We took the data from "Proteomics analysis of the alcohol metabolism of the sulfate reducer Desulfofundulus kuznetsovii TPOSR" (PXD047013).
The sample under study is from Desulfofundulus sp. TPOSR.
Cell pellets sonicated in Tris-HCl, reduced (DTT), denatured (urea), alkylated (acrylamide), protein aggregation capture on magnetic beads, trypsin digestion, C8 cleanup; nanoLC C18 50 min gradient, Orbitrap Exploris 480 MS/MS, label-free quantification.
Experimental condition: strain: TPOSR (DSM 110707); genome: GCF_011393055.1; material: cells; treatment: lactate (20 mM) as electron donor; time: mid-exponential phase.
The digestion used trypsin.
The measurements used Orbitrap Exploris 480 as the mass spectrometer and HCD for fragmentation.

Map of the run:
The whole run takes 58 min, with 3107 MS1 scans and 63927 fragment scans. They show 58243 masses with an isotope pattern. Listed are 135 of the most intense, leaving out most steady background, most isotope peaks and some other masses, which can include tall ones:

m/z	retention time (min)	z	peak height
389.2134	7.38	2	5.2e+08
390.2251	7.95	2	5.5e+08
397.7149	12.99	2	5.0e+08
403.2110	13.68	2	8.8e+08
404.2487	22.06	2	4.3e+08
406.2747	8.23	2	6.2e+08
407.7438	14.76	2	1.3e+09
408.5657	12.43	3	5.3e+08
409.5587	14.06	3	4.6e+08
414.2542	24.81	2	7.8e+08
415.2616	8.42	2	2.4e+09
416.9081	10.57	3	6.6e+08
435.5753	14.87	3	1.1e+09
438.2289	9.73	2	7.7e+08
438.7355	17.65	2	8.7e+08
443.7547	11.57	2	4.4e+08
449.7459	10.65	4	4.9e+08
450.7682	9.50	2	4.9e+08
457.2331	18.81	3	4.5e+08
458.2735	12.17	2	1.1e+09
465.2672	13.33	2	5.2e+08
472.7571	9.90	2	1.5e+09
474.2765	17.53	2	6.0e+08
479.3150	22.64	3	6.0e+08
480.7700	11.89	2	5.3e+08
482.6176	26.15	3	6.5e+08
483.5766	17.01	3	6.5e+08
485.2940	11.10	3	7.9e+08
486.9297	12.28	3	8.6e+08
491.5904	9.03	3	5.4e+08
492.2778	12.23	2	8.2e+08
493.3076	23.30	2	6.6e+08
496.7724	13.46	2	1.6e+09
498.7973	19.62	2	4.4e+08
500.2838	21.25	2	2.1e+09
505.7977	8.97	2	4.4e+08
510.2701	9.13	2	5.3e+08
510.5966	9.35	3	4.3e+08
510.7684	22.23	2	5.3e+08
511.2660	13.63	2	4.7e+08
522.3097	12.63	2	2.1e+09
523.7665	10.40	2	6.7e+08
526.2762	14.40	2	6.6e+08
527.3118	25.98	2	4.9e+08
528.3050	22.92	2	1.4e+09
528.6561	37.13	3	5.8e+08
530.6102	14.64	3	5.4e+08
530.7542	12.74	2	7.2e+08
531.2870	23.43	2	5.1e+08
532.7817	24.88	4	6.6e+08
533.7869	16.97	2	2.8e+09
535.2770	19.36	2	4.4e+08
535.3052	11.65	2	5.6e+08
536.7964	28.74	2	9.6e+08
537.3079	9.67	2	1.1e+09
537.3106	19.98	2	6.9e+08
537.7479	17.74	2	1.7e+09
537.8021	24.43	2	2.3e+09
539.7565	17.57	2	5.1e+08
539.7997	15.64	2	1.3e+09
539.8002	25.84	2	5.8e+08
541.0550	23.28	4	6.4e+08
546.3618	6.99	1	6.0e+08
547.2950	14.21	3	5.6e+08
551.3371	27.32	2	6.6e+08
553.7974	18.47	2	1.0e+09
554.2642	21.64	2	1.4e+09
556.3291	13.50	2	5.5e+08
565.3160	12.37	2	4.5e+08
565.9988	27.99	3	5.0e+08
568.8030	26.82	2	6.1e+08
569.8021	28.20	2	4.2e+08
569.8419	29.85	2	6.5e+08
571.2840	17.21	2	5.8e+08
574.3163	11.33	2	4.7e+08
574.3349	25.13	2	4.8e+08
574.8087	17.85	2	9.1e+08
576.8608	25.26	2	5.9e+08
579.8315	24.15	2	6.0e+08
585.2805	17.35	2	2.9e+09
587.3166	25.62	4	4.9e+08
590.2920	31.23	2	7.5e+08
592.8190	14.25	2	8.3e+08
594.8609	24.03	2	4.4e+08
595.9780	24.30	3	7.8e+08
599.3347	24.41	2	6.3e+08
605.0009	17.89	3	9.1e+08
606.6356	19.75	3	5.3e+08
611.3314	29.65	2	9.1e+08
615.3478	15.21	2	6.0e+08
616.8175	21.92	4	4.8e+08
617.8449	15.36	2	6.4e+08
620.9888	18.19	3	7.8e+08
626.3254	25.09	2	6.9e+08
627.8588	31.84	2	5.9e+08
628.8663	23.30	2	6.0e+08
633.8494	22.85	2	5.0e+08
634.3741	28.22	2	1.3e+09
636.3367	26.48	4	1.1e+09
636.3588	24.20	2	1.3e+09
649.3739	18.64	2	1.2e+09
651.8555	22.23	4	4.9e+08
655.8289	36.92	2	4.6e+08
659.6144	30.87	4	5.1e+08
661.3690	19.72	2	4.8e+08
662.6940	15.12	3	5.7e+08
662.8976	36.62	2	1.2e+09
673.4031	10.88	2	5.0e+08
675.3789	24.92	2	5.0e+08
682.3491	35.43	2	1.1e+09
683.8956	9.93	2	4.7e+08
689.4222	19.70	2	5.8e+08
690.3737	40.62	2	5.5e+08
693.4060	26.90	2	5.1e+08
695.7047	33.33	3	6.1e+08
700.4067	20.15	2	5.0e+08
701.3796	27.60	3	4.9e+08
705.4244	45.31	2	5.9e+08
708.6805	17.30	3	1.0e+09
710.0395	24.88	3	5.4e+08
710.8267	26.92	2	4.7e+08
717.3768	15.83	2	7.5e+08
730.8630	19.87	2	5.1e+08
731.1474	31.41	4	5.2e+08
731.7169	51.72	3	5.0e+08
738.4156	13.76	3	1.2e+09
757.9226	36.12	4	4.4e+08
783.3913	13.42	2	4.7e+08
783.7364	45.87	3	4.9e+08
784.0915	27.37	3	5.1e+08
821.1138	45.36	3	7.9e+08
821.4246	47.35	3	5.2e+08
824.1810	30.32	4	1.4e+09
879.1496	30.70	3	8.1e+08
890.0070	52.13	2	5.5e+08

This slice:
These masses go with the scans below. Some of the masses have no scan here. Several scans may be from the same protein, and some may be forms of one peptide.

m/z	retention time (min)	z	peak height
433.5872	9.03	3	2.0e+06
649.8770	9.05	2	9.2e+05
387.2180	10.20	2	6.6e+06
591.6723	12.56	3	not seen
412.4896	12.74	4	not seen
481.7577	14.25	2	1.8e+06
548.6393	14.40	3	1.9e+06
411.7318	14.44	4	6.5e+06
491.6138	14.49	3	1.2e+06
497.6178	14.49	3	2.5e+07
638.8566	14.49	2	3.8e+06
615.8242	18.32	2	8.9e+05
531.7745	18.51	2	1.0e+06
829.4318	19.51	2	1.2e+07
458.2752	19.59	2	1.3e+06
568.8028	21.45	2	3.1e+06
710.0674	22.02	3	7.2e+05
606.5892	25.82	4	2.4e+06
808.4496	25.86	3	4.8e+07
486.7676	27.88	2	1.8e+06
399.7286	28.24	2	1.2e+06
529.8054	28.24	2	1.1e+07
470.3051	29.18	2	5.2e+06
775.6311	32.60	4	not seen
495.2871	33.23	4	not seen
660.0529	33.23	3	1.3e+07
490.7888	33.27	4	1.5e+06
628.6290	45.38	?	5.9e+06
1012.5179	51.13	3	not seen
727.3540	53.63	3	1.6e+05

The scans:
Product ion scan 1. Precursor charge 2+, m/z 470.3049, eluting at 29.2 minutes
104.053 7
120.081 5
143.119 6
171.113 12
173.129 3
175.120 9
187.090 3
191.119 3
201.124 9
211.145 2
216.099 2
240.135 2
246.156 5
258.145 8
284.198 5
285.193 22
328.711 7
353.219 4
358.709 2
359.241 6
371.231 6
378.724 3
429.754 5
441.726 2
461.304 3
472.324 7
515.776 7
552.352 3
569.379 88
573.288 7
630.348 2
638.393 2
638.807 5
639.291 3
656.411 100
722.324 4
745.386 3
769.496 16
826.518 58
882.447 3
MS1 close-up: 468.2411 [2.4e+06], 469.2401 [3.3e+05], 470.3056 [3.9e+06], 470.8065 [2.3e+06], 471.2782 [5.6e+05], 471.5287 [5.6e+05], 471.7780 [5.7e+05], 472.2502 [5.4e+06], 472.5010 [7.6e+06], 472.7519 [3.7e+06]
Leading candidate: LGISPLLAR 0.99
Protein: Single-stranded-DNA-specific exonuclease RecJ (SAMN02745219_03269, A0A1M6LXP3, Desulfofundulus thermosubterraneus)
Peak assignments:
- 143.119: a2
- 171.113: b2
- 173.129: internal IS-CO
- 175.120: y1
- 201.124: internal IS
- 211.145: internal PL
- 240.135: internal GIS-H2O
- 246.156: y2
- 258.145: internal GIS
- 284.198: b3
- 285.193: y5++
- 328.711: y6++
- 353.219: b4-H2O
- 359.241: y3
- 371.231: b4
- 461.304: parent-H2O++
- 472.324: y4
- 552.352: y5-NH3
- 569.379: y5
- 656.411: y6
- 769.496: y7
- 826.518: y8

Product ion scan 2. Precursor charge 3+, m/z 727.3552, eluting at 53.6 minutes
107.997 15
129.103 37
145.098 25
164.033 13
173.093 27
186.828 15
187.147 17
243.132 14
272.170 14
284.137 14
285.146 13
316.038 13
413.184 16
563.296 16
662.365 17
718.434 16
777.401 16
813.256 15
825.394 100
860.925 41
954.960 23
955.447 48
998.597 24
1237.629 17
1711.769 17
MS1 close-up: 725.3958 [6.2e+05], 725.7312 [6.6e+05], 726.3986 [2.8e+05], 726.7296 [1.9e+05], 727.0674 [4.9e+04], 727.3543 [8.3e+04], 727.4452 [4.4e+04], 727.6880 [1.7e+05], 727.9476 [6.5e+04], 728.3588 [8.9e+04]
Leading candidate: ATVGMAPWEAMEMLVERMK 0.90
Protein: Transcription termination factor Rho (rho, A0A1M6KCL8, Desulfofundulus thermosubterraneus)
Peak assignments:
- 129.103: y1-H2O
- 145.098: a2
- 173.093: b2
- 413.184: internal PWE
- 563.296: y4
- 662.365: y5
- 825.394: y13++
- 860.925: y14++
- 954.960: y16++
- 1237.629: y10

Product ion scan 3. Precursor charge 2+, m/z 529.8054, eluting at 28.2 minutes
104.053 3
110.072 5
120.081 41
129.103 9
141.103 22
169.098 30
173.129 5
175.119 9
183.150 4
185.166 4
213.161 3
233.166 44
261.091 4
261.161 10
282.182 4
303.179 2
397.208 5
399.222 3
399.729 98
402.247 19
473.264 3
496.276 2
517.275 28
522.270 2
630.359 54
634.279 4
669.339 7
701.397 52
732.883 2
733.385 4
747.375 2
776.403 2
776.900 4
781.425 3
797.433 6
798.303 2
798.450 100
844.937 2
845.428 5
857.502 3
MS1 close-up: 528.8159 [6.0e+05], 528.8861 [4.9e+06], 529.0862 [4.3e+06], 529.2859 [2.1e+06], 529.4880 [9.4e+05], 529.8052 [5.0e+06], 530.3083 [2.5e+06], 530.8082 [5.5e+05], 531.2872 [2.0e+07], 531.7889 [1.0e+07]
Leading candidate: LFPAIDVQR 0.99
Protein: Transcription termination factor Rho (rho, A0A1M6KCL8, Desulfofundulus thermosubterraneus)
Peak assignments:
- 120.081: Imm-F
- 141.103: internal PA-CO
- 169.098: internal PA
- 175.119: y1
- 233.166: a2
- 261.161: b2
- 282.182: internal PAI
- 303.179: y2
- 397.208: internal PAID
- 399.222: internal AIDV
- 399.729: y7++
- 402.247: y3
- 473.264: y8++
- 496.276: internal PAIDV
- 517.275: y4
- 630.359: y5
- 701.397: y6
- 781.425: y7-NH3
- 798.450: y7

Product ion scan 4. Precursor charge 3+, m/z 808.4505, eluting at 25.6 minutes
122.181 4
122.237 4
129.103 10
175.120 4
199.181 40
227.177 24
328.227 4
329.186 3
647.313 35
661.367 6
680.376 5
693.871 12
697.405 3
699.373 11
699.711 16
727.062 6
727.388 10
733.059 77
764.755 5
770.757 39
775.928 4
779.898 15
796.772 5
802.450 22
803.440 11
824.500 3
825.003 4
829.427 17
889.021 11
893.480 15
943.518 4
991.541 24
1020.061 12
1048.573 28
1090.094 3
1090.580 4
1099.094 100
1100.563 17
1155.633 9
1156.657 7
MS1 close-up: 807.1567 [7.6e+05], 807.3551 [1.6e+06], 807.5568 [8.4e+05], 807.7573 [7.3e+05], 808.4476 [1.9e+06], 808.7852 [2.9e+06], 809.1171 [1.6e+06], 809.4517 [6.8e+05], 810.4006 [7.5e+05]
Leading candidate: ILTGGPVKVGDRIEVLEPGSSSGR 0.99
Protein: MOSC domain-containing protein (SAMN02745219_00097, A0A1M6ACL8, Desulfofundulus thermosubterraneus)
Peak assignments:
- 175.120: y1
- 199.181: a2
- 227.177: b2
- 328.227: b3
- 329.186: internal LTGG
- 647.313: y7
- 693.871: y13++
- 733.059: y22+++
- 770.757: y23+++
- 779.898: y15++
- 802.450: parent-H2O+++
- 824.500: b16++
- 825.003: b16++ isotope
- 829.427: y16++
- 889.021: b17++
- 893.480: y17++
- 991.541: y19++
- 1020.061: y20++
- 1048.573: y21++
- 1090.094: y22-H2O++
- 1090.580: y22-NH3++
- 1099.094: y22++
- 1155.633: y23++

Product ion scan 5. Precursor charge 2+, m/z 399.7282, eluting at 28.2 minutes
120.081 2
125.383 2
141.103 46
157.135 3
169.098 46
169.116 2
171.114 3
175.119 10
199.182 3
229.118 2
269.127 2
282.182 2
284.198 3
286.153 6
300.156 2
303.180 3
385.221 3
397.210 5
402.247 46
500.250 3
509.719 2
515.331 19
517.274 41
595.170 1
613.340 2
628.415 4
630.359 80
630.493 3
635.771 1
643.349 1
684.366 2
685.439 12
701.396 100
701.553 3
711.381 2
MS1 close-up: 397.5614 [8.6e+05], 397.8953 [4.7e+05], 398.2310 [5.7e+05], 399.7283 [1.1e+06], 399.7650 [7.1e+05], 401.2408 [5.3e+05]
Against scan 3, this peptide measures about 260.15 Da lighter. The two peak together, so the shorter may have broken off the longer in the ion source. The peaks in common include scan 3's y1, y2, y3, y4, y5 and y6.
Leading candidate: PAIDVQR 0.99
Protein: Transcription termination factor Rho (rho, A0A1M6KCL8, Desulfofundulus thermosubterraneus)
Peak assignments:
- 141.103: a2
- 169.098: b2
- 175.119: y1
- 229.118: internal ID
- 282.182: b3
- 286.153: y2-NH3
- 300.156: internal AID
- 303.180: y2
- 385.221: y3-NH3
- 397.210: b4
- 402.247: y3
- 500.250: y4-NH3
- 517.274: y4
- 630.359: y5
- 684.366: y6-NH3
- 701.396: y6

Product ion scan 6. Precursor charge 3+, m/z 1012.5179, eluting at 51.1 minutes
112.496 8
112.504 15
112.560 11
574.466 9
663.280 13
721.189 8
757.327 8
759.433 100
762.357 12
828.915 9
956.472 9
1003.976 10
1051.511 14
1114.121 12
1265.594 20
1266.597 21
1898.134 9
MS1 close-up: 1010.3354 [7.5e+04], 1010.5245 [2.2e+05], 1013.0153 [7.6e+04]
Leading candidate: unassigned

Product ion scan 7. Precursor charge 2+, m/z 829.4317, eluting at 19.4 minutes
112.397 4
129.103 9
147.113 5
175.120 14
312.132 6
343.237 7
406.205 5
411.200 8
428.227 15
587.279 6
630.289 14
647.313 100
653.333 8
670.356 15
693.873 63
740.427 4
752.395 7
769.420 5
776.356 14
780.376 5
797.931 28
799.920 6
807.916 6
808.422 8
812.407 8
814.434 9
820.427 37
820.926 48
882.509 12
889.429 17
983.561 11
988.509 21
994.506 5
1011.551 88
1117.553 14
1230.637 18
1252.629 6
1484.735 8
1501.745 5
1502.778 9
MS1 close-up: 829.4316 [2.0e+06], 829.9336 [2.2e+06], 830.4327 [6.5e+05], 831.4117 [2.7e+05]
Compared with scan 4, this peptide measures about 765.48 Da lighter. Recurring here: that scan's y1, y7 and y13++.
Leading candidate: VGDRIEVLEPGSSSGR 0.99
Protein: MOSC domain-containing protein (SAMN02745219_00097, A0A1M6ACL8, Desulfofundulus thermosubterraneus)
Peak assignments:
- 129.103: a2
- 175.120: y1
- 406.205: y4
- 411.200: b4-NH3
- 428.227: b4
- 630.289: y7-NH3
- 647.313: y7
- 653.333: b6-NH3
- 670.356: b6
- 693.873: y13++
- 752.395: b7-NH3
- 769.420: b7
- 776.356: y8
- 820.427: parent-H2O++
- 820.926: parent-NH3++
- 882.509: b8
- 983.561: a9
- 988.509: y10
- 1011.551: b9
- 1117.553: y11
- 1230.637: y12
- 1484.735: y14-NH3

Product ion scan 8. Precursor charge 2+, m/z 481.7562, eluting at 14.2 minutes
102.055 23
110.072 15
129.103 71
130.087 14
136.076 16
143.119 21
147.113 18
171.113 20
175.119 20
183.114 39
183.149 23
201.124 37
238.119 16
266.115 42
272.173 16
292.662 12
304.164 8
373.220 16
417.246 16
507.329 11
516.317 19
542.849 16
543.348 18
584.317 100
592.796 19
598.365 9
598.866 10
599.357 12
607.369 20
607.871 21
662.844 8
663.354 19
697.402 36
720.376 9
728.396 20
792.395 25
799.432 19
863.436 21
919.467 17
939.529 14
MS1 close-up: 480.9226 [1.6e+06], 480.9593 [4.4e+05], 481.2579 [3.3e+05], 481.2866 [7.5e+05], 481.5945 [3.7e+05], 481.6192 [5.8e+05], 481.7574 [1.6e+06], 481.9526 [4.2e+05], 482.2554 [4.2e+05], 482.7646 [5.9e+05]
Leading candidate: VAEM[+15.9949]VLER 0.99
Protein: Transcription termination factor Rho (rho, A0A1M6KCL8, Desulfofundulus thermosubterraneus)
Peak assignments:
- 102.055: Imm-E
- 143.119: a2
- 171.113: b2
- 175.119: y1
- 304.164: y2
- 417.246: y3
- 516.317: y4
- 599.357: y5-CH4SO
- 663.354: y5
- 728.396: y6-CH4SO
- 792.395: y6
- 799.432: y7-CH4SO
- 863.436: y7

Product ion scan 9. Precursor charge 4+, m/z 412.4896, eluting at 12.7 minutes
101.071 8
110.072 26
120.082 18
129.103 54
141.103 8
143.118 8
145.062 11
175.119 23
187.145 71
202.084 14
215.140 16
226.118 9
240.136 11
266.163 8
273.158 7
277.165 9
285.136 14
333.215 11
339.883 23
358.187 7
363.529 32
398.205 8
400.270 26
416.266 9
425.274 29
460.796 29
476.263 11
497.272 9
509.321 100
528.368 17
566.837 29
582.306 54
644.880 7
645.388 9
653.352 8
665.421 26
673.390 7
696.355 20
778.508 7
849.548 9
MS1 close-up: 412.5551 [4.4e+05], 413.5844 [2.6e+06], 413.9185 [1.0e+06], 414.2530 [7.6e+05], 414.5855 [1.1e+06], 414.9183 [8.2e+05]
Leading candidate: TLSGGVDPAALHKPKR 0.99
Protein: Transcription termination factor Rho (rho, A0A1M6KCL8, Desulfofundulus thermosubterraneus)
Peak assignments:
- 110.072: Imm-H
- 145.062: internal SG
- 175.119: y1
- 187.145: a2
- 202.084: internal SGG
- 215.140: b2
- 240.136: internal PAA
- 266.163: internal HK
- 333.215: y5++
- 339.883: y9+++
- 398.205: b5-H2O
- 400.270: y3
- 425.274: y7++
- 460.796: y8++
- 497.272: b6-H2O
- 509.321: y9++
- 528.368: y4
- 566.837: y10++
- 644.880: y12++
- 665.421: y5
- 673.390: y13++
- 778.508: y6
- 849.548: y7

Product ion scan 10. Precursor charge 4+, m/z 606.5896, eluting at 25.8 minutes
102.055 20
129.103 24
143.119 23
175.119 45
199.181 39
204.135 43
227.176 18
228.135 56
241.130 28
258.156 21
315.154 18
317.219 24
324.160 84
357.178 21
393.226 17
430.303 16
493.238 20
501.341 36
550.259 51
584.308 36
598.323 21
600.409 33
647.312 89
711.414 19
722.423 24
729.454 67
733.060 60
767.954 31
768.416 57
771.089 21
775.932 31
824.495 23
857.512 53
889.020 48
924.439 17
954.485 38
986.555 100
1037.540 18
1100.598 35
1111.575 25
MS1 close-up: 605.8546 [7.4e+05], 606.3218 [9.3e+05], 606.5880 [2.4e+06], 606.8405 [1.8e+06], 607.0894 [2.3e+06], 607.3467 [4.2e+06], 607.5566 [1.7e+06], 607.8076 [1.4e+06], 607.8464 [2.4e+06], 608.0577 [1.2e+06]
Same neutral mass as scan 4, at another charge and at about the same time. Recurring here: scan 4's b2, b16++, b17++, y1, y7 and y22+++.
Leading candidate: ILTGGPVKVGDRIEVLEPGSSSGR 0.90
Protein: MOSC domain-containing protein (SAMN02745219_00097, A0A1M6ACL8, Desulfofundulus thermosubterraneus)
Peak assignments:
- 102.055: Imm-E
- 175.119: y1
- 199.181: a2
- 227.176: b2
- 315.154: y7-H2O++
- 324.160: y7++
- 493.238: y5
- 550.259: y6
- 647.312: y7
- 733.060: y22+++
- 767.954: b15++
- 824.495: b16++
- 889.020: b17++

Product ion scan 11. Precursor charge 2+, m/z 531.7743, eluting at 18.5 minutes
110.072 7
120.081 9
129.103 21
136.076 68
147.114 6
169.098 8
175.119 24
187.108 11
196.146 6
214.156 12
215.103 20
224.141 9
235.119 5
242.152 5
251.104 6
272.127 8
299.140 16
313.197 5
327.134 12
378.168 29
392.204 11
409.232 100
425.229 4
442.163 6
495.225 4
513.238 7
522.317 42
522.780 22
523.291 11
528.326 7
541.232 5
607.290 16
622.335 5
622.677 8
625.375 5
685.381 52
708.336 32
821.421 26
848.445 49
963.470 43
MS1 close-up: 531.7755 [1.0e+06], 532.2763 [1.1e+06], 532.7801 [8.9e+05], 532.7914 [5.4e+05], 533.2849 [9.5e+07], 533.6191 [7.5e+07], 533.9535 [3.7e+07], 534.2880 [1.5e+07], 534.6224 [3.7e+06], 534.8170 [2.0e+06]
Leading candidate: VDYYIPHR 0.99
Protein: Single-stranded-DNA-specific exonuclease RecJ (SAMN02745219_03269, A0A1M6LXP3, Desulfofundulus thermosubterraneus)
Peak assignments:
- 110.072: Imm-H
- 136.076: Imm-Y
- 175.119: y1
- 187.108: a2
- 215.103: b2
- 235.119: internal PH
- 299.140: internal YY-CO
- 327.134: internal YY
- 378.168: b3
- 392.204: y3-NH3
- 409.232: y3
- 442.163: internal DYY
- 513.238: a4
- 522.317: y4
- 541.232: b4
- 685.381: y5
- 848.445: y6
- 963.470: y7

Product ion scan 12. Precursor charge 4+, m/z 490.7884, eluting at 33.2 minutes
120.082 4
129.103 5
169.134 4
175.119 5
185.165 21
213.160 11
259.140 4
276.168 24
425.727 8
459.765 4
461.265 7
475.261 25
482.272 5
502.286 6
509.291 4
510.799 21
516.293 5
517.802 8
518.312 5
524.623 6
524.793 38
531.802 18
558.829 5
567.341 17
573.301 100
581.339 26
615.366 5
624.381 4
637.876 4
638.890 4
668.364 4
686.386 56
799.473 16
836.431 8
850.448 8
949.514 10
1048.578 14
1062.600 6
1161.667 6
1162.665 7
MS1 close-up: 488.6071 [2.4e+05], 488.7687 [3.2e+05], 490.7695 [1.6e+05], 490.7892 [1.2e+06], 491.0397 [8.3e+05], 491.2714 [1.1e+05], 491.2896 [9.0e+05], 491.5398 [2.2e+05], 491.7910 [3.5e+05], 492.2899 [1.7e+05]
Leading candidate: LVEHKQDVVILLDS[-18.0106]ITR 0.45; or LVEHKQDVVILLD[-18.0106]SITR 0.40
Protein: Transcription termination factor Rho (rho, A0A1M6KCL8, Desulfofundulus thermosubterraneus)
Peak assignments (first sequence):
- 175.119: y1
- 185.165: a2
- 213.160: b2
- 259.140: y2-NH3
- 276.168: y2
- 425.727: b7++
- 475.261: b8++
- 524.793: b9++
- 573.301: y5
- 581.339: b10++
- 637.876: b11++
- 686.386: y6
- 799.473: y7
- 850.448: b7
- 949.514: b8
- 1048.578: b9
- 1161.667: b10
- 1162.665: b10 isotope

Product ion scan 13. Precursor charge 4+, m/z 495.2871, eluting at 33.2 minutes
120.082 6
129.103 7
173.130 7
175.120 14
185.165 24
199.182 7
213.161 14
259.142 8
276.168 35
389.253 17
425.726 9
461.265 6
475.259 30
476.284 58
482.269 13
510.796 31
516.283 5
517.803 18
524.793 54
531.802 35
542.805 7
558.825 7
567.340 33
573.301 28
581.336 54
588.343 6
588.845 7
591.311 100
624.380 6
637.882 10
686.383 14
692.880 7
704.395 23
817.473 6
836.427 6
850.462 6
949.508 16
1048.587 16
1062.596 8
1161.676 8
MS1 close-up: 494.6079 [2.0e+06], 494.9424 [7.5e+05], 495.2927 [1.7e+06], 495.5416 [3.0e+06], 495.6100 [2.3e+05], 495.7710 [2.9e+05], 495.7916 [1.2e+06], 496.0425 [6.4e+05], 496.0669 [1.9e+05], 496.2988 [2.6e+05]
Leading candidate: LVEHKQDVVILLDSITR 0.90
Protein: Transcription termination factor Rho (rho, A0A1M6KCL8, Desulfofundulus thermosubterraneus)
Peak assignments:
- 175.120: y1
- 185.165: a2
- 213.161: b2
- 259.142: y2-NH3
- 276.168: y2
- 389.253: y3
- 425.726: b7++
- 475.259: b8++
- 476.284: y4
- 516.283: b9-NH3++
- 524.793: b9++
- 573.301: y5-H2O
- 581.336: b10++
- 591.311: y5
- 637.882: b11++
- 704.395: y6
- 817.473: y7
- 949.508: b8
- 1048.587: b9
- 1161.676: b10

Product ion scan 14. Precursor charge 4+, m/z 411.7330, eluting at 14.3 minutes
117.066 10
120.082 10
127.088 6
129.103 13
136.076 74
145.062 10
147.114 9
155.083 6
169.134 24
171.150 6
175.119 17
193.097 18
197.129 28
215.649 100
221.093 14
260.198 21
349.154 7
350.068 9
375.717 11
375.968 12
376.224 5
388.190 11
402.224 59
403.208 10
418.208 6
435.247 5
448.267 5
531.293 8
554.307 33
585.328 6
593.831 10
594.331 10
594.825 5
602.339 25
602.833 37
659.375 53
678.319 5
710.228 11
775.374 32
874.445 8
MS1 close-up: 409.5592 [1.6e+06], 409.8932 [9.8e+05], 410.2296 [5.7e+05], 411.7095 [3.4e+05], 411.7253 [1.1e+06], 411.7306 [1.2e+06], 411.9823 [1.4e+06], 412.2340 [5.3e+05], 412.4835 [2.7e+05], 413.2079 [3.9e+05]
Leading candidate: SGPVVPPDRPPDVRR 0.99
Protein: Transcription termination factor Rho (rho, A0A1M6KCL8, Desulfofundulus thermosubterraneus)
Peak assignments:
- 117.066: a2
- 145.062: b2
- 175.119: y1
- 215.649: y3++
- 375.717: y13++++
- 375.968: y13++++ isotope
- 402.224: y10+++
- 435.247: y11+++
- 448.267: y7++
- 554.307: y9++
- 593.831: y10-H2O++
- 594.331: y10-H2O++ isotope
- 602.833: y10++
- 678.319: internal PDRPPD

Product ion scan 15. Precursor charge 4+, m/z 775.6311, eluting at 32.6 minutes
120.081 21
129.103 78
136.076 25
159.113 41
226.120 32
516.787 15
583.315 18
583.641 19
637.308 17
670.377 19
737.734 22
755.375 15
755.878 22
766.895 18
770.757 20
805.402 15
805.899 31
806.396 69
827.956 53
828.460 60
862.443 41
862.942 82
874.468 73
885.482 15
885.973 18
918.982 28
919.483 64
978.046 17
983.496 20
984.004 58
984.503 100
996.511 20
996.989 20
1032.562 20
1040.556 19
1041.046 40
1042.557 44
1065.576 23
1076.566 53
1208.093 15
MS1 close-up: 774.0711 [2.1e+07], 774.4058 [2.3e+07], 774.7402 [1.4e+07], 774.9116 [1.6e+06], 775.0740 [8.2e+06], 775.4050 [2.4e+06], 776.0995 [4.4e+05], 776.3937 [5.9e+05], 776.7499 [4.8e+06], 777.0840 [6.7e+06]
Leading candidate: SVDGEVVSSTFDEPPENHVKVAEMVLER 0.60
Protein: Transcription termination factor Rho (rho, A0A1M6KCL8, Desulfofundulus thermosubterraneus), if the peptide is right
Peak assignments:
- 120.081: Imm-F
- 159.113: a2
- 583.315: y15+++
- 805.402: y21+++
- 874.468: y15++
- 996.511: y17++

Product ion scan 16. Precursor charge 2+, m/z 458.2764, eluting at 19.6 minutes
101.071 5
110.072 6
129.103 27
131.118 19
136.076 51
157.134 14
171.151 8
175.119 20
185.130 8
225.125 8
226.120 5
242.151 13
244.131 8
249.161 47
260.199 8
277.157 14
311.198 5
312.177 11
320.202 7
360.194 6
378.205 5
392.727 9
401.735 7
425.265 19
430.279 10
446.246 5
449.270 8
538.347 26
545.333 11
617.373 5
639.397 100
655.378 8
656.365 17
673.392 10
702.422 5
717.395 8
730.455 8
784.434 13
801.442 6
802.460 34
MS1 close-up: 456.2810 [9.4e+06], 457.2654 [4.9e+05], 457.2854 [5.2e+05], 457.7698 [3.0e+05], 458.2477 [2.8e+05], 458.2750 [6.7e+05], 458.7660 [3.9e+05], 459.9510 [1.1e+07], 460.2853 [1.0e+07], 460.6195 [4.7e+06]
Leading candidate: LYTLLHR 0.99
Protein: Single-stranded-DNA-specific exonuclease RecJ (SAMN02745219_03269, A0A1M6LXP3, Desulfofundulus thermosubterraneus)
Peak assignments:
- 110.072: Imm-H
- 136.076: Imm-Y
- 175.119: y1
- 249.161: a2
- 277.157: b2
- 311.198: y5-H2O++
- 312.177: y2
- 320.202: y5++
- 360.194: b3-H2O
- 378.205: b3
- 392.727: y6-H2O++
- 401.735: y6++
- 425.265: y3
- 449.270: parent-H2O++
- 538.347: y4
- 639.397: y5
- 802.460: y6

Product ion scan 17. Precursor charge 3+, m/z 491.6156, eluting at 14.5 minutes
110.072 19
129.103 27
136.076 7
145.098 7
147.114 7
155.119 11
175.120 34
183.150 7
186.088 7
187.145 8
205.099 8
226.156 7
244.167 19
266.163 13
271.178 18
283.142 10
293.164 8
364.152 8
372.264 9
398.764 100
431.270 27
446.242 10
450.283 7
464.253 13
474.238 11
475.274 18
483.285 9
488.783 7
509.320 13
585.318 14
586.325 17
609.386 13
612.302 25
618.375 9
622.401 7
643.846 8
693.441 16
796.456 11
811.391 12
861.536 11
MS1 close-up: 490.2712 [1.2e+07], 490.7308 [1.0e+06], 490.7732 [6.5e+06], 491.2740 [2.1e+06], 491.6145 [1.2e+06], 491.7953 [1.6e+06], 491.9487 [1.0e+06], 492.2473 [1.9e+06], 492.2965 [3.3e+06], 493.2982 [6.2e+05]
Leading candidate: T[-18.0106]LSGGVDPAALHKPK 0.35; or TLS[-18.0106]GGVDPAALHKPK 0.30; or TLSGGVD[-18.0106]PAALHKPK 0.10
Protein: Transcription termination factor Rho (rho, A0A1M6KCL8, Desulfofundulus thermosubterraneus), if the peptide is right
Peak assignments (first sequence):
- 110.072: Imm-H
- 129.103: y1-H2O
- 147.114: y1
- 226.156: y2-H2O
- 244.167: y2
- 372.264: y3
- 431.270: y8++
- 450.283: internal ALHK
- 488.783: y9++
- 509.320: y4
- 586.325: y12-H2O++
- 612.302: b7
- 618.375: internal PAALHK
- 622.401: y5
- 693.441: y6
- 861.536: y8

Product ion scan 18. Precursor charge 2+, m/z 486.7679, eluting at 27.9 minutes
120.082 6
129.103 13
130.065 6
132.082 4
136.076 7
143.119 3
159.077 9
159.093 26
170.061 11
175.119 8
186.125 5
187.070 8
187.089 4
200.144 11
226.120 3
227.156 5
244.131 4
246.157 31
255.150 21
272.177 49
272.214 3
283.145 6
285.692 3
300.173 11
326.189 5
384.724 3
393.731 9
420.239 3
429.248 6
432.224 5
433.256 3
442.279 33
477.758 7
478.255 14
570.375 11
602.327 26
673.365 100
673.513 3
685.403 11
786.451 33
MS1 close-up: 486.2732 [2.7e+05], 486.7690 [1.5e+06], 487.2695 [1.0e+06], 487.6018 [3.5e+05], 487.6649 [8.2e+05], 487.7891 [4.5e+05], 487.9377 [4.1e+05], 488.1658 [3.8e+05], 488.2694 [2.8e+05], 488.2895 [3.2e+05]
Leading candidate: WLAGLADAR 0.99
Protein: Single-stranded-DNA-specific exonuclease RecJ (SAMN02745219_03269, A0A1M6LXP3, Desulfofundulus thermosubterraneus)
Peak assignments:
- 159.077: internal AD-CO
- 159.093: Imm-W
- 175.119: y1
- 187.070: internal AD
- 246.157: y2
- 272.177: a2
- 300.173: b2
- 384.724: y8-H2O++
- 393.731: y8++
- 432.224: y4
- 477.758: parent-H2O++
- 478.255: parent-NH3++
- 602.327: y6
- 673.365: y7
- 786.451: y8

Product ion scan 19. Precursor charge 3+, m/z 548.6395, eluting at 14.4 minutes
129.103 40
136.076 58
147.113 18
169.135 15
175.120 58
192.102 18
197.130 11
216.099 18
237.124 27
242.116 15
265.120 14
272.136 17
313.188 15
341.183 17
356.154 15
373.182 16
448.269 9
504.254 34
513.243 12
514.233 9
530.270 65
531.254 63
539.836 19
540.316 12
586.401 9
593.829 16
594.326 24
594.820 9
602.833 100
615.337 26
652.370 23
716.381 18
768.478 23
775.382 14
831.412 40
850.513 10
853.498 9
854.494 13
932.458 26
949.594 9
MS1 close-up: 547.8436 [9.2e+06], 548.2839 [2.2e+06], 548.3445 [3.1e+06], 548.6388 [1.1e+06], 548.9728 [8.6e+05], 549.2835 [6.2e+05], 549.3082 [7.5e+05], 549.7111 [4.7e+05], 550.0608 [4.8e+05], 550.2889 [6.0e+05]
The same neutral mass as scan 14, at another charge and at about the same time. The peaks in common include that scan's y1, y7++ and y10++.
Leading candidate: SGPVVPPDRPPDVRR 0.90
Protein: Transcription termination factor Rho (rho, A0A1M6KCL8, Desulfofundulus thermosubterraneus)
Peak assignments:
- 175.120: y1
- 242.116: b3
- 313.188: a4
- 341.183: b4
- 448.269: y7++
- 593.829: y10-H2O++
- 594.326: y10-NH3++
- 602.833: y10++
- 652.370: y11++

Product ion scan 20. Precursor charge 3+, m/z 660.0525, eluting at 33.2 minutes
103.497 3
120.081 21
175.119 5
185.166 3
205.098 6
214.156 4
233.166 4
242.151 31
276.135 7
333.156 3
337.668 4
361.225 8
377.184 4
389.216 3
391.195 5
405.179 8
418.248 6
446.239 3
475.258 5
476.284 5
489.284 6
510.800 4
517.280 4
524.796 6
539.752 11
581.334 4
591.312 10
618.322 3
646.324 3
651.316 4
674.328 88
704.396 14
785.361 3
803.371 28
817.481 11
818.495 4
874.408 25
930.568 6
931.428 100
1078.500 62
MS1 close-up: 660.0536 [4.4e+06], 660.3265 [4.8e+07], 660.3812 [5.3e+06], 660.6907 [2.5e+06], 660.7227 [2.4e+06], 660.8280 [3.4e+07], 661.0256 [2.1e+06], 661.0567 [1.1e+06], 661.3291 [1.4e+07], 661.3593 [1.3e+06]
Same neutral mass as scan 13, at another charge and at about the same time. Recurring here: that scan's b8++, b9++, b10++, y1, y4, y5, y6 and y7.
Leading candidate: LVEHKQDVVILLDSITR 0.90
Protein: Transcription termination factor Rho (rho, A0A1M6KCL8, Desulfofundulus thermosubterraneus)
Peak assignments:
- 175.119: y1
- 185.166: a2
- 475.258: b8++
- 476.284: y4
- 524.796: b9++
- 581.334: b10++
- 591.312: y5
- 704.396: y6
- 817.481: y7
- 930.568: y8
Probable second peptide in the scan: AGIFGAEPWSER (2+, m/z 660.33): b3 242.151, y3 391.195, b5 446.239, b6 517.280, b7 646.324, y5 674.328, y6 803.371, y7 874.408, y8 931.428, y9 1078.500

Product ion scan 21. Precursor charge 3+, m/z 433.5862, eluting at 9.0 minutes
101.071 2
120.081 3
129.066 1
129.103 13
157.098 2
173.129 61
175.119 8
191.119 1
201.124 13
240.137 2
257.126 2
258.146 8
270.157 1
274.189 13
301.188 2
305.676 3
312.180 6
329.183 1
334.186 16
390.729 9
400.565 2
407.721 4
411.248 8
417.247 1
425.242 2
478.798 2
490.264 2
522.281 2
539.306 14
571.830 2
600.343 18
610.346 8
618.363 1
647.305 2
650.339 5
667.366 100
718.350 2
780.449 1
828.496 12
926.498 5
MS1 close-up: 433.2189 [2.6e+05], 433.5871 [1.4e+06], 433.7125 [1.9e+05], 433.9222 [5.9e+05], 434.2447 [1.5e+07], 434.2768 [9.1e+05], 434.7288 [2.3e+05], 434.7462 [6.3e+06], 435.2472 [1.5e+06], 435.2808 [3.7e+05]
Leading candidate: VGGEKPIKTDVR 0.99
Protein: Stage 0 sporulation protein A homolog (SAMN02745219_01164, A0A1M6EA75, Desulfofundulus thermosubterraneus)
Peak assignments:
- 129.103: a2
- 157.098: b2
- 175.119: y1
- 274.189: y2
- 400.565: y11+++
- 478.798: y8++
- 490.264: y4
- 571.830: y10++
- 600.343: y11++
- 618.363: y5
- 828.496: y7

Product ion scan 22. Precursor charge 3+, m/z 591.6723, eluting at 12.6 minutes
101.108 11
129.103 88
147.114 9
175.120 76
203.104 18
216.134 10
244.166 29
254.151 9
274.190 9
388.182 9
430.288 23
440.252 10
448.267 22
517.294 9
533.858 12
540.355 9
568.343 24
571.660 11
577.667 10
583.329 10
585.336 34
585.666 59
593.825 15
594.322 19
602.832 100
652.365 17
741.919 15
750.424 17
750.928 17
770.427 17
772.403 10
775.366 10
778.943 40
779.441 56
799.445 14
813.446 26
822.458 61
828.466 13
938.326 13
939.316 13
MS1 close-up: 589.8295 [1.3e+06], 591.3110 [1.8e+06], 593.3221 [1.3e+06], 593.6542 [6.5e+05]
Leading candidate: KSGPVVPPDRPPDVRR selected as M+1 0.99
Protein: Transcription termination factor Rho (rho, A0A1M6KCL8, Desulfofundulus thermosubterraneus)
Peak assignments:
- 101.108: a1
- 175.120: y1
- 216.134: b2
- 254.151: internal GPV
- 430.288: y3
- 448.267: y7++
- 517.294: b10++
- 568.343: b6
- 585.336: parent-H2O+++
- 585.666: parent-NH3+++
- 593.825: y10-H2O++
- 594.322: y10-NH3++
- 602.832: y10++
- 652.365: y11++
- 741.919: y13-NH3++
- 750.424: y13++
- 750.928: y13++ isotope
- 770.427: y14-NH3++
- 778.943: y14++
- 779.441: y14++ isotope
- 799.445: b15++
- 813.446: y15-H2O++
- 822.458: y15++

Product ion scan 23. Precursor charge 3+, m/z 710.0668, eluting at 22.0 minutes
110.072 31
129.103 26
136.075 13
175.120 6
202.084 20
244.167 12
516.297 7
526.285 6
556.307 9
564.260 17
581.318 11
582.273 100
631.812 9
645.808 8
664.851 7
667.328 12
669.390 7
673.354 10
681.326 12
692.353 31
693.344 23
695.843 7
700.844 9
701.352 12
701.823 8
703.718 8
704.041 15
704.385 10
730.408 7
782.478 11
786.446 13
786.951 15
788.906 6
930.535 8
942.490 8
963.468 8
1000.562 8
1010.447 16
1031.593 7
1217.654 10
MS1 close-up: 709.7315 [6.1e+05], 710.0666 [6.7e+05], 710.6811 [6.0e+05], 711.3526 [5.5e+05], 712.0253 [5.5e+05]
Leading candidate: KDVNVLIQGETGTGKEVLAR selected as M+1 0.90
Protein: Stage 0 sporulation protein A homolog (SAMN02745219_01164, A0A1M6EA75, Desulfofundulus thermosubterraneus)
Peak assignments:
- 175.120: y1
- 516.297: y10++
- 556.307: b5
- 664.851: y13-NH3++
- 669.390: b6
- 673.354: y13++
- 703.718: parent-H2O+++
- 782.478: b7
- 786.446: y15++
- 786.951: y15++ isotope
- 930.535: y9
- 1031.593: y10
- 1217.654: y12

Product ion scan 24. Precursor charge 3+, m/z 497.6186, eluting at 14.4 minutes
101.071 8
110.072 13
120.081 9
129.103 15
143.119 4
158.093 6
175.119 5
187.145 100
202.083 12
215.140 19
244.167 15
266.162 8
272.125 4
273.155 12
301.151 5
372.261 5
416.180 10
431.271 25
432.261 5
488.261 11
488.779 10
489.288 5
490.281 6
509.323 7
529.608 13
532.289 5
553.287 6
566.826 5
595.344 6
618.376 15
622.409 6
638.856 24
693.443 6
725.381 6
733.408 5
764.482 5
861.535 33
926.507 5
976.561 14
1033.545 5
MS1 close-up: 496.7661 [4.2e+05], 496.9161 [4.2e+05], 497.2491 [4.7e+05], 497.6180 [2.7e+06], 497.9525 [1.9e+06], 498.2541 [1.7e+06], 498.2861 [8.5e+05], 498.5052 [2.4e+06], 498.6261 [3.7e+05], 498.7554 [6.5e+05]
Against scan 9, the neutral mass is about 156.10 Da lighter. Recurring here: that scan's b2. Moved by the same mass, divided by the ion's charge: that scan's y5 to 509.323 (y4 here), y6 to 622.409 (y5 here), y7 to 693.443 (y6 here), y9++ to 431.271 (y8++ here), y10++ to 488.779 (y9++ here).
Leading candidate: TLSGGVDPAALHKPK 0.99
Protein: Transcription termination factor Rho (rho, A0A1M6KCL8, Desulfofundulus thermosubterraneus)
Peak assignments:
- 110.072: Imm-H
- 129.103: y1-H2O
- 187.145: a2
- 202.083: internal SGG
- 215.140: b2
- 244.167: y2
- 266.162: internal HK
- 272.125: internal GVD
- 301.151: internal SGGV
- 372.261: y3
- 431.271: y8++
- 488.779: y9++
- 490.281: internal PAALH
- 509.323: y4
- 566.826: y11++
- 595.344: y12++
- 618.376: internal PAALHK
- 622.409: y5
- 638.856: y13++
- 693.443: y6
- 764.482: y7
- 861.535: y8
- 976.561: y9

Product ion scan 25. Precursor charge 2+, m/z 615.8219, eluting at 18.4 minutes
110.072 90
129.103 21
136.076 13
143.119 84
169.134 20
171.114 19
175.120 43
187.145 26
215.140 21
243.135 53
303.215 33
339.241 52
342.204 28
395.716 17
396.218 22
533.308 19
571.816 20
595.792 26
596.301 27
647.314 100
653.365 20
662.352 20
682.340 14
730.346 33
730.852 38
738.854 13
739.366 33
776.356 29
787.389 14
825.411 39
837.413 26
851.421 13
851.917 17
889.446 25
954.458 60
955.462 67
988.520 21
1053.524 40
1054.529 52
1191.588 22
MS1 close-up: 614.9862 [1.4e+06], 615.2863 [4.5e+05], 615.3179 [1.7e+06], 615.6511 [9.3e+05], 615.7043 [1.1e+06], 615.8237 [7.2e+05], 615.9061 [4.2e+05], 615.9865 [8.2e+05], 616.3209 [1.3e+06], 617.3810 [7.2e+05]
Against scan 7, the neutral mass is about 427.22 Da lighter. Shared peaks include that scan's y1, y7 and y8. Shifted by that mass: that scan's b6 to 243.135 (b2 here), b7 to 342.204 (b3 here).
Leading candidate: IEVLEPGSSSGR 0.90
Protein: MOSC domain-containing protein (SAMN02745219_00097, A0A1M6ACL8, Desulfofundulus thermosubterraneus)
Peak assignments:
- 175.120: y1
- 215.140: a2
- 243.135: b2
- 342.204: b3
- 647.314: y7
- 776.356: y8
- 889.446: y9

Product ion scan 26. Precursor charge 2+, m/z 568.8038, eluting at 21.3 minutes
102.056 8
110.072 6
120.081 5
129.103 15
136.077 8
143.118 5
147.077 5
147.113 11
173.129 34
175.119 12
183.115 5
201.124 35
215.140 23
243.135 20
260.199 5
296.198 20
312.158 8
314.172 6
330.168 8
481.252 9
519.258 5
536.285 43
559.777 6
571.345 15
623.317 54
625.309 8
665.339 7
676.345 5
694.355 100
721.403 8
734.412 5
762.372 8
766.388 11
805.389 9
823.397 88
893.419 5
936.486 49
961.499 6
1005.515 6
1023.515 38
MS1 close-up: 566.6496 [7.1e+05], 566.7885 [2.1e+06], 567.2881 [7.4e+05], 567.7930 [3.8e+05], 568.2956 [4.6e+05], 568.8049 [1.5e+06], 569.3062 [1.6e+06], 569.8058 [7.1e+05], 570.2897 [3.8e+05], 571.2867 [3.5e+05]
Leading candidate: LSLEASPTYR 0.99
Protein: Single-stranded-DNA-specific exonuclease RecJ (SAMN02745219_03269, A0A1M6LXP3, Desulfofundulus thermosubterraneus)
Peak assignments:
- 102.056: Imm-E
- 136.077: Imm-Y
- 173.129: a2
- 175.119: y1
- 183.115: b2-H2O
- 201.124: b2
- 215.140: internal LE-CO
- 243.135: internal LE
- 296.198: b3-H2O
- 312.158: internal SLE-H2O
- 314.172: internal LEA
- 330.168: internal SLE
- 519.258: y4-NH3
- 536.285: y4
- 623.317: y5
- 676.345: y6-H2O
- 694.355: y6
- 805.389: y7-H2O
- 823.397: y7
- 936.486: y8
- 1023.515: y9

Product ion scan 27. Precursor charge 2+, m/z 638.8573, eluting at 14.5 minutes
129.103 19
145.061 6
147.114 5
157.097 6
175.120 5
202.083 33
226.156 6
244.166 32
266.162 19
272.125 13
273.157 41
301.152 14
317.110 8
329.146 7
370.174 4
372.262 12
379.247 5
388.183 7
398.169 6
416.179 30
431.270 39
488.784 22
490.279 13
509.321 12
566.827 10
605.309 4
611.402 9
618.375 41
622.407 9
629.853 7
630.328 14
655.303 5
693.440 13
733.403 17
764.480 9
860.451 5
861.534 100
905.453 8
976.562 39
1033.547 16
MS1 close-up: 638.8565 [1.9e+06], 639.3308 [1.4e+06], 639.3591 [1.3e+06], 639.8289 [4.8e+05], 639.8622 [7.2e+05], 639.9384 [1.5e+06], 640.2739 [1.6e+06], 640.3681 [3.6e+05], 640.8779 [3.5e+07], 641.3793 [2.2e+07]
Compared with scan 24, this peptide measures about 214.13 Da lighter. The two peak together, so the shorter may have broken off the longer in the ion source. Recurring here: scan 24's y5, y6, y7, y8, y8++, y9, y9++ and y11++.
Leading candidate: SGGVDPAALHKPK 0.99
Protein: Transcription termination factor Rho (rho, A0A1M6KCL8, Desulfofundulus thermosubterraneus)
Peak assignments:
- 129.103: y1-H2O
- 145.061: b2
- 147.114: y1
- 157.097: internal GV
- 202.083: b3
- 226.156: y2-H2O
- 244.166: y2
- 266.162: internal HK
- 272.125: internal GVD
- 273.157: a4
- 301.152: b4
- 329.146: internal GGVD
- 372.262: y3
- 379.247: internal LHK
- 388.183: a5
- 398.169: b5-H2O
- 416.179: b5
- 431.270: y8++
- 488.784: y9++
- 490.279: internal PAALH
- 509.321: y4
- 566.827: y11++
- 618.375: internal PAALHK
- 622.407: y5
- 629.853: parent-H2O++
- 655.303: b8
- 693.440: y6
- 764.480: y7
- 861.534: y8
- 905.453: b10
- 976.562: y9
- 1033.547: b11

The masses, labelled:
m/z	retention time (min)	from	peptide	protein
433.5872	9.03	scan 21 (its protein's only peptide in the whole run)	VGGEKPIKTDVR	Stage 0 sporulation protein A homolog (A0A1M6EA75) (rests on one peptide)
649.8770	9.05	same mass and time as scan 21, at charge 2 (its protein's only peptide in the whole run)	VGGEKPIKTDVR	Stage 0 sporulation protein A homolog (A0A1M6EA75) (rests on one peptide)
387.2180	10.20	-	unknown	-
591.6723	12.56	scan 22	KSGPVVPPDRPPDVRR selected as M+1	rho
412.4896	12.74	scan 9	TLSGGVDPAALHKPKR	rho
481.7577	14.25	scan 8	VAEM[+15.9949]VLER	rho
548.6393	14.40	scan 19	SGPVVPPDRPPDVRR	rho
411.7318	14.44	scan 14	SGPVVPPDRPPDVRR	rho
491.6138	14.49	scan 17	T[-18.0106]LSGGVDPAALHKPK (only a guess)	rho, if the peptide is right
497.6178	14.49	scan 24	TLSGGVDPAALHKPK	rho
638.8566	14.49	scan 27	SGGVDPAALHKPK	rho
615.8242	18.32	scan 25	IEVLEPGSSSGR	MOSC domain-containing protein (A0A1M6ACL8)
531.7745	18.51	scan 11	VDYYIPHR	Single-stranded-DNA-specific exonuclease RecJ (A0A1M6LXP3)
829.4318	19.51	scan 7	VGDRIEVLEPGSSSGR	MOSC domain-containing protein (A0A1M6ACL8)
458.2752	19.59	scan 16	LYTLLHR	Single-stranded-DNA-specific exonuclease RecJ (A0A1M6LXP3)
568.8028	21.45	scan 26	LSLEASPTYR	Single-stranded-DNA-specific exonuclease RecJ (A0A1M6LXP3)
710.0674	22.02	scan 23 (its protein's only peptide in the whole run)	KDVNVLIQGETGTGKEVLAR selected as M+1	Stage 0 sporulation protein A homolog (A0A1M6EA75) (rests on one peptide)
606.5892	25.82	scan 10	ILTGGPVKVGDRIEVLEPGSSSGR	MOSC domain-containing protein (A0A1M6ACL8)
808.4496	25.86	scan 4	ILTGGPVKVGDRIEVLEPGSSSGR	MOSC domain-containing protein (A0A1M6ACL8)
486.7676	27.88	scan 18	WLAGLADAR	Single-stranded-DNA-specific exonuclease RecJ (A0A1M6LXP3)
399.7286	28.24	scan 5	PAIDVQR	rho
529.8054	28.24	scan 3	LFPAIDVQR	rho
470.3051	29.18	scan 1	LGISPLLAR	Single-stranded-DNA-specific exonuclease RecJ (A0A1M6LXP3)
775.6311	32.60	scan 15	SVDGEVVSSTFDEPPENHVKVAEMVLER (uncertain)	rho, if the peptide is right
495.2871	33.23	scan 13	LVEHKQDVVILLDSITR	rho
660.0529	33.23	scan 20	LVEHKQDVVILLDSITR	rho
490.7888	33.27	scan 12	LVEHKQDVVILLDS[-18.0106]ITR (site uncertain)	rho
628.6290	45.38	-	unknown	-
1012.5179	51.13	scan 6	unknown	-
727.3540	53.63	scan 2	ATVGMAPWEAMEMLVERMK	rho

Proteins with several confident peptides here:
- Scans 1, 11, 16, 18 and 26: 5 peptides of Single-stranded-DNA-specific exonuclease RecJ (SAMN02745219_03269, A0A1M6LXP3, Desulfofundulus thermosubterraneus). These scans cover residues 27-35, 113-120, 692-700, 832-838 and 917-926 of its 960 residues.
- Scans 2, 3, 5, 8, 9, 12, 13, 14, 19, 20, 22, 24 and 27: 10 peptides of Transcription termination factor Rho (rho, A0A1M6KCL8, Desulfofundulus thermosubterraneus). These scans cover residues 227-234, 238-254, 269-284, 339-347, 371-389 and 406-421 of its 428 residues. Scans 15 and 17 may belong here too.
- Scans 4, 7, 10 and 25: 3 peptides of MOSC domain-containing protein (SAMN02745219_00097, A0A1M6ACL8, Desulfofundulus thermosubterraneus). These scans cover residues 128-151 of its 151 residues.
- Scans 21 and 23: 2 peptides of Stage 0 sporulation protein A homolog (SAMN02745219_01164, A0A1M6EA75, Desulfofundulus thermosubterraneus). These scans cover residues 203-222 and 307-318 of its 553 residues.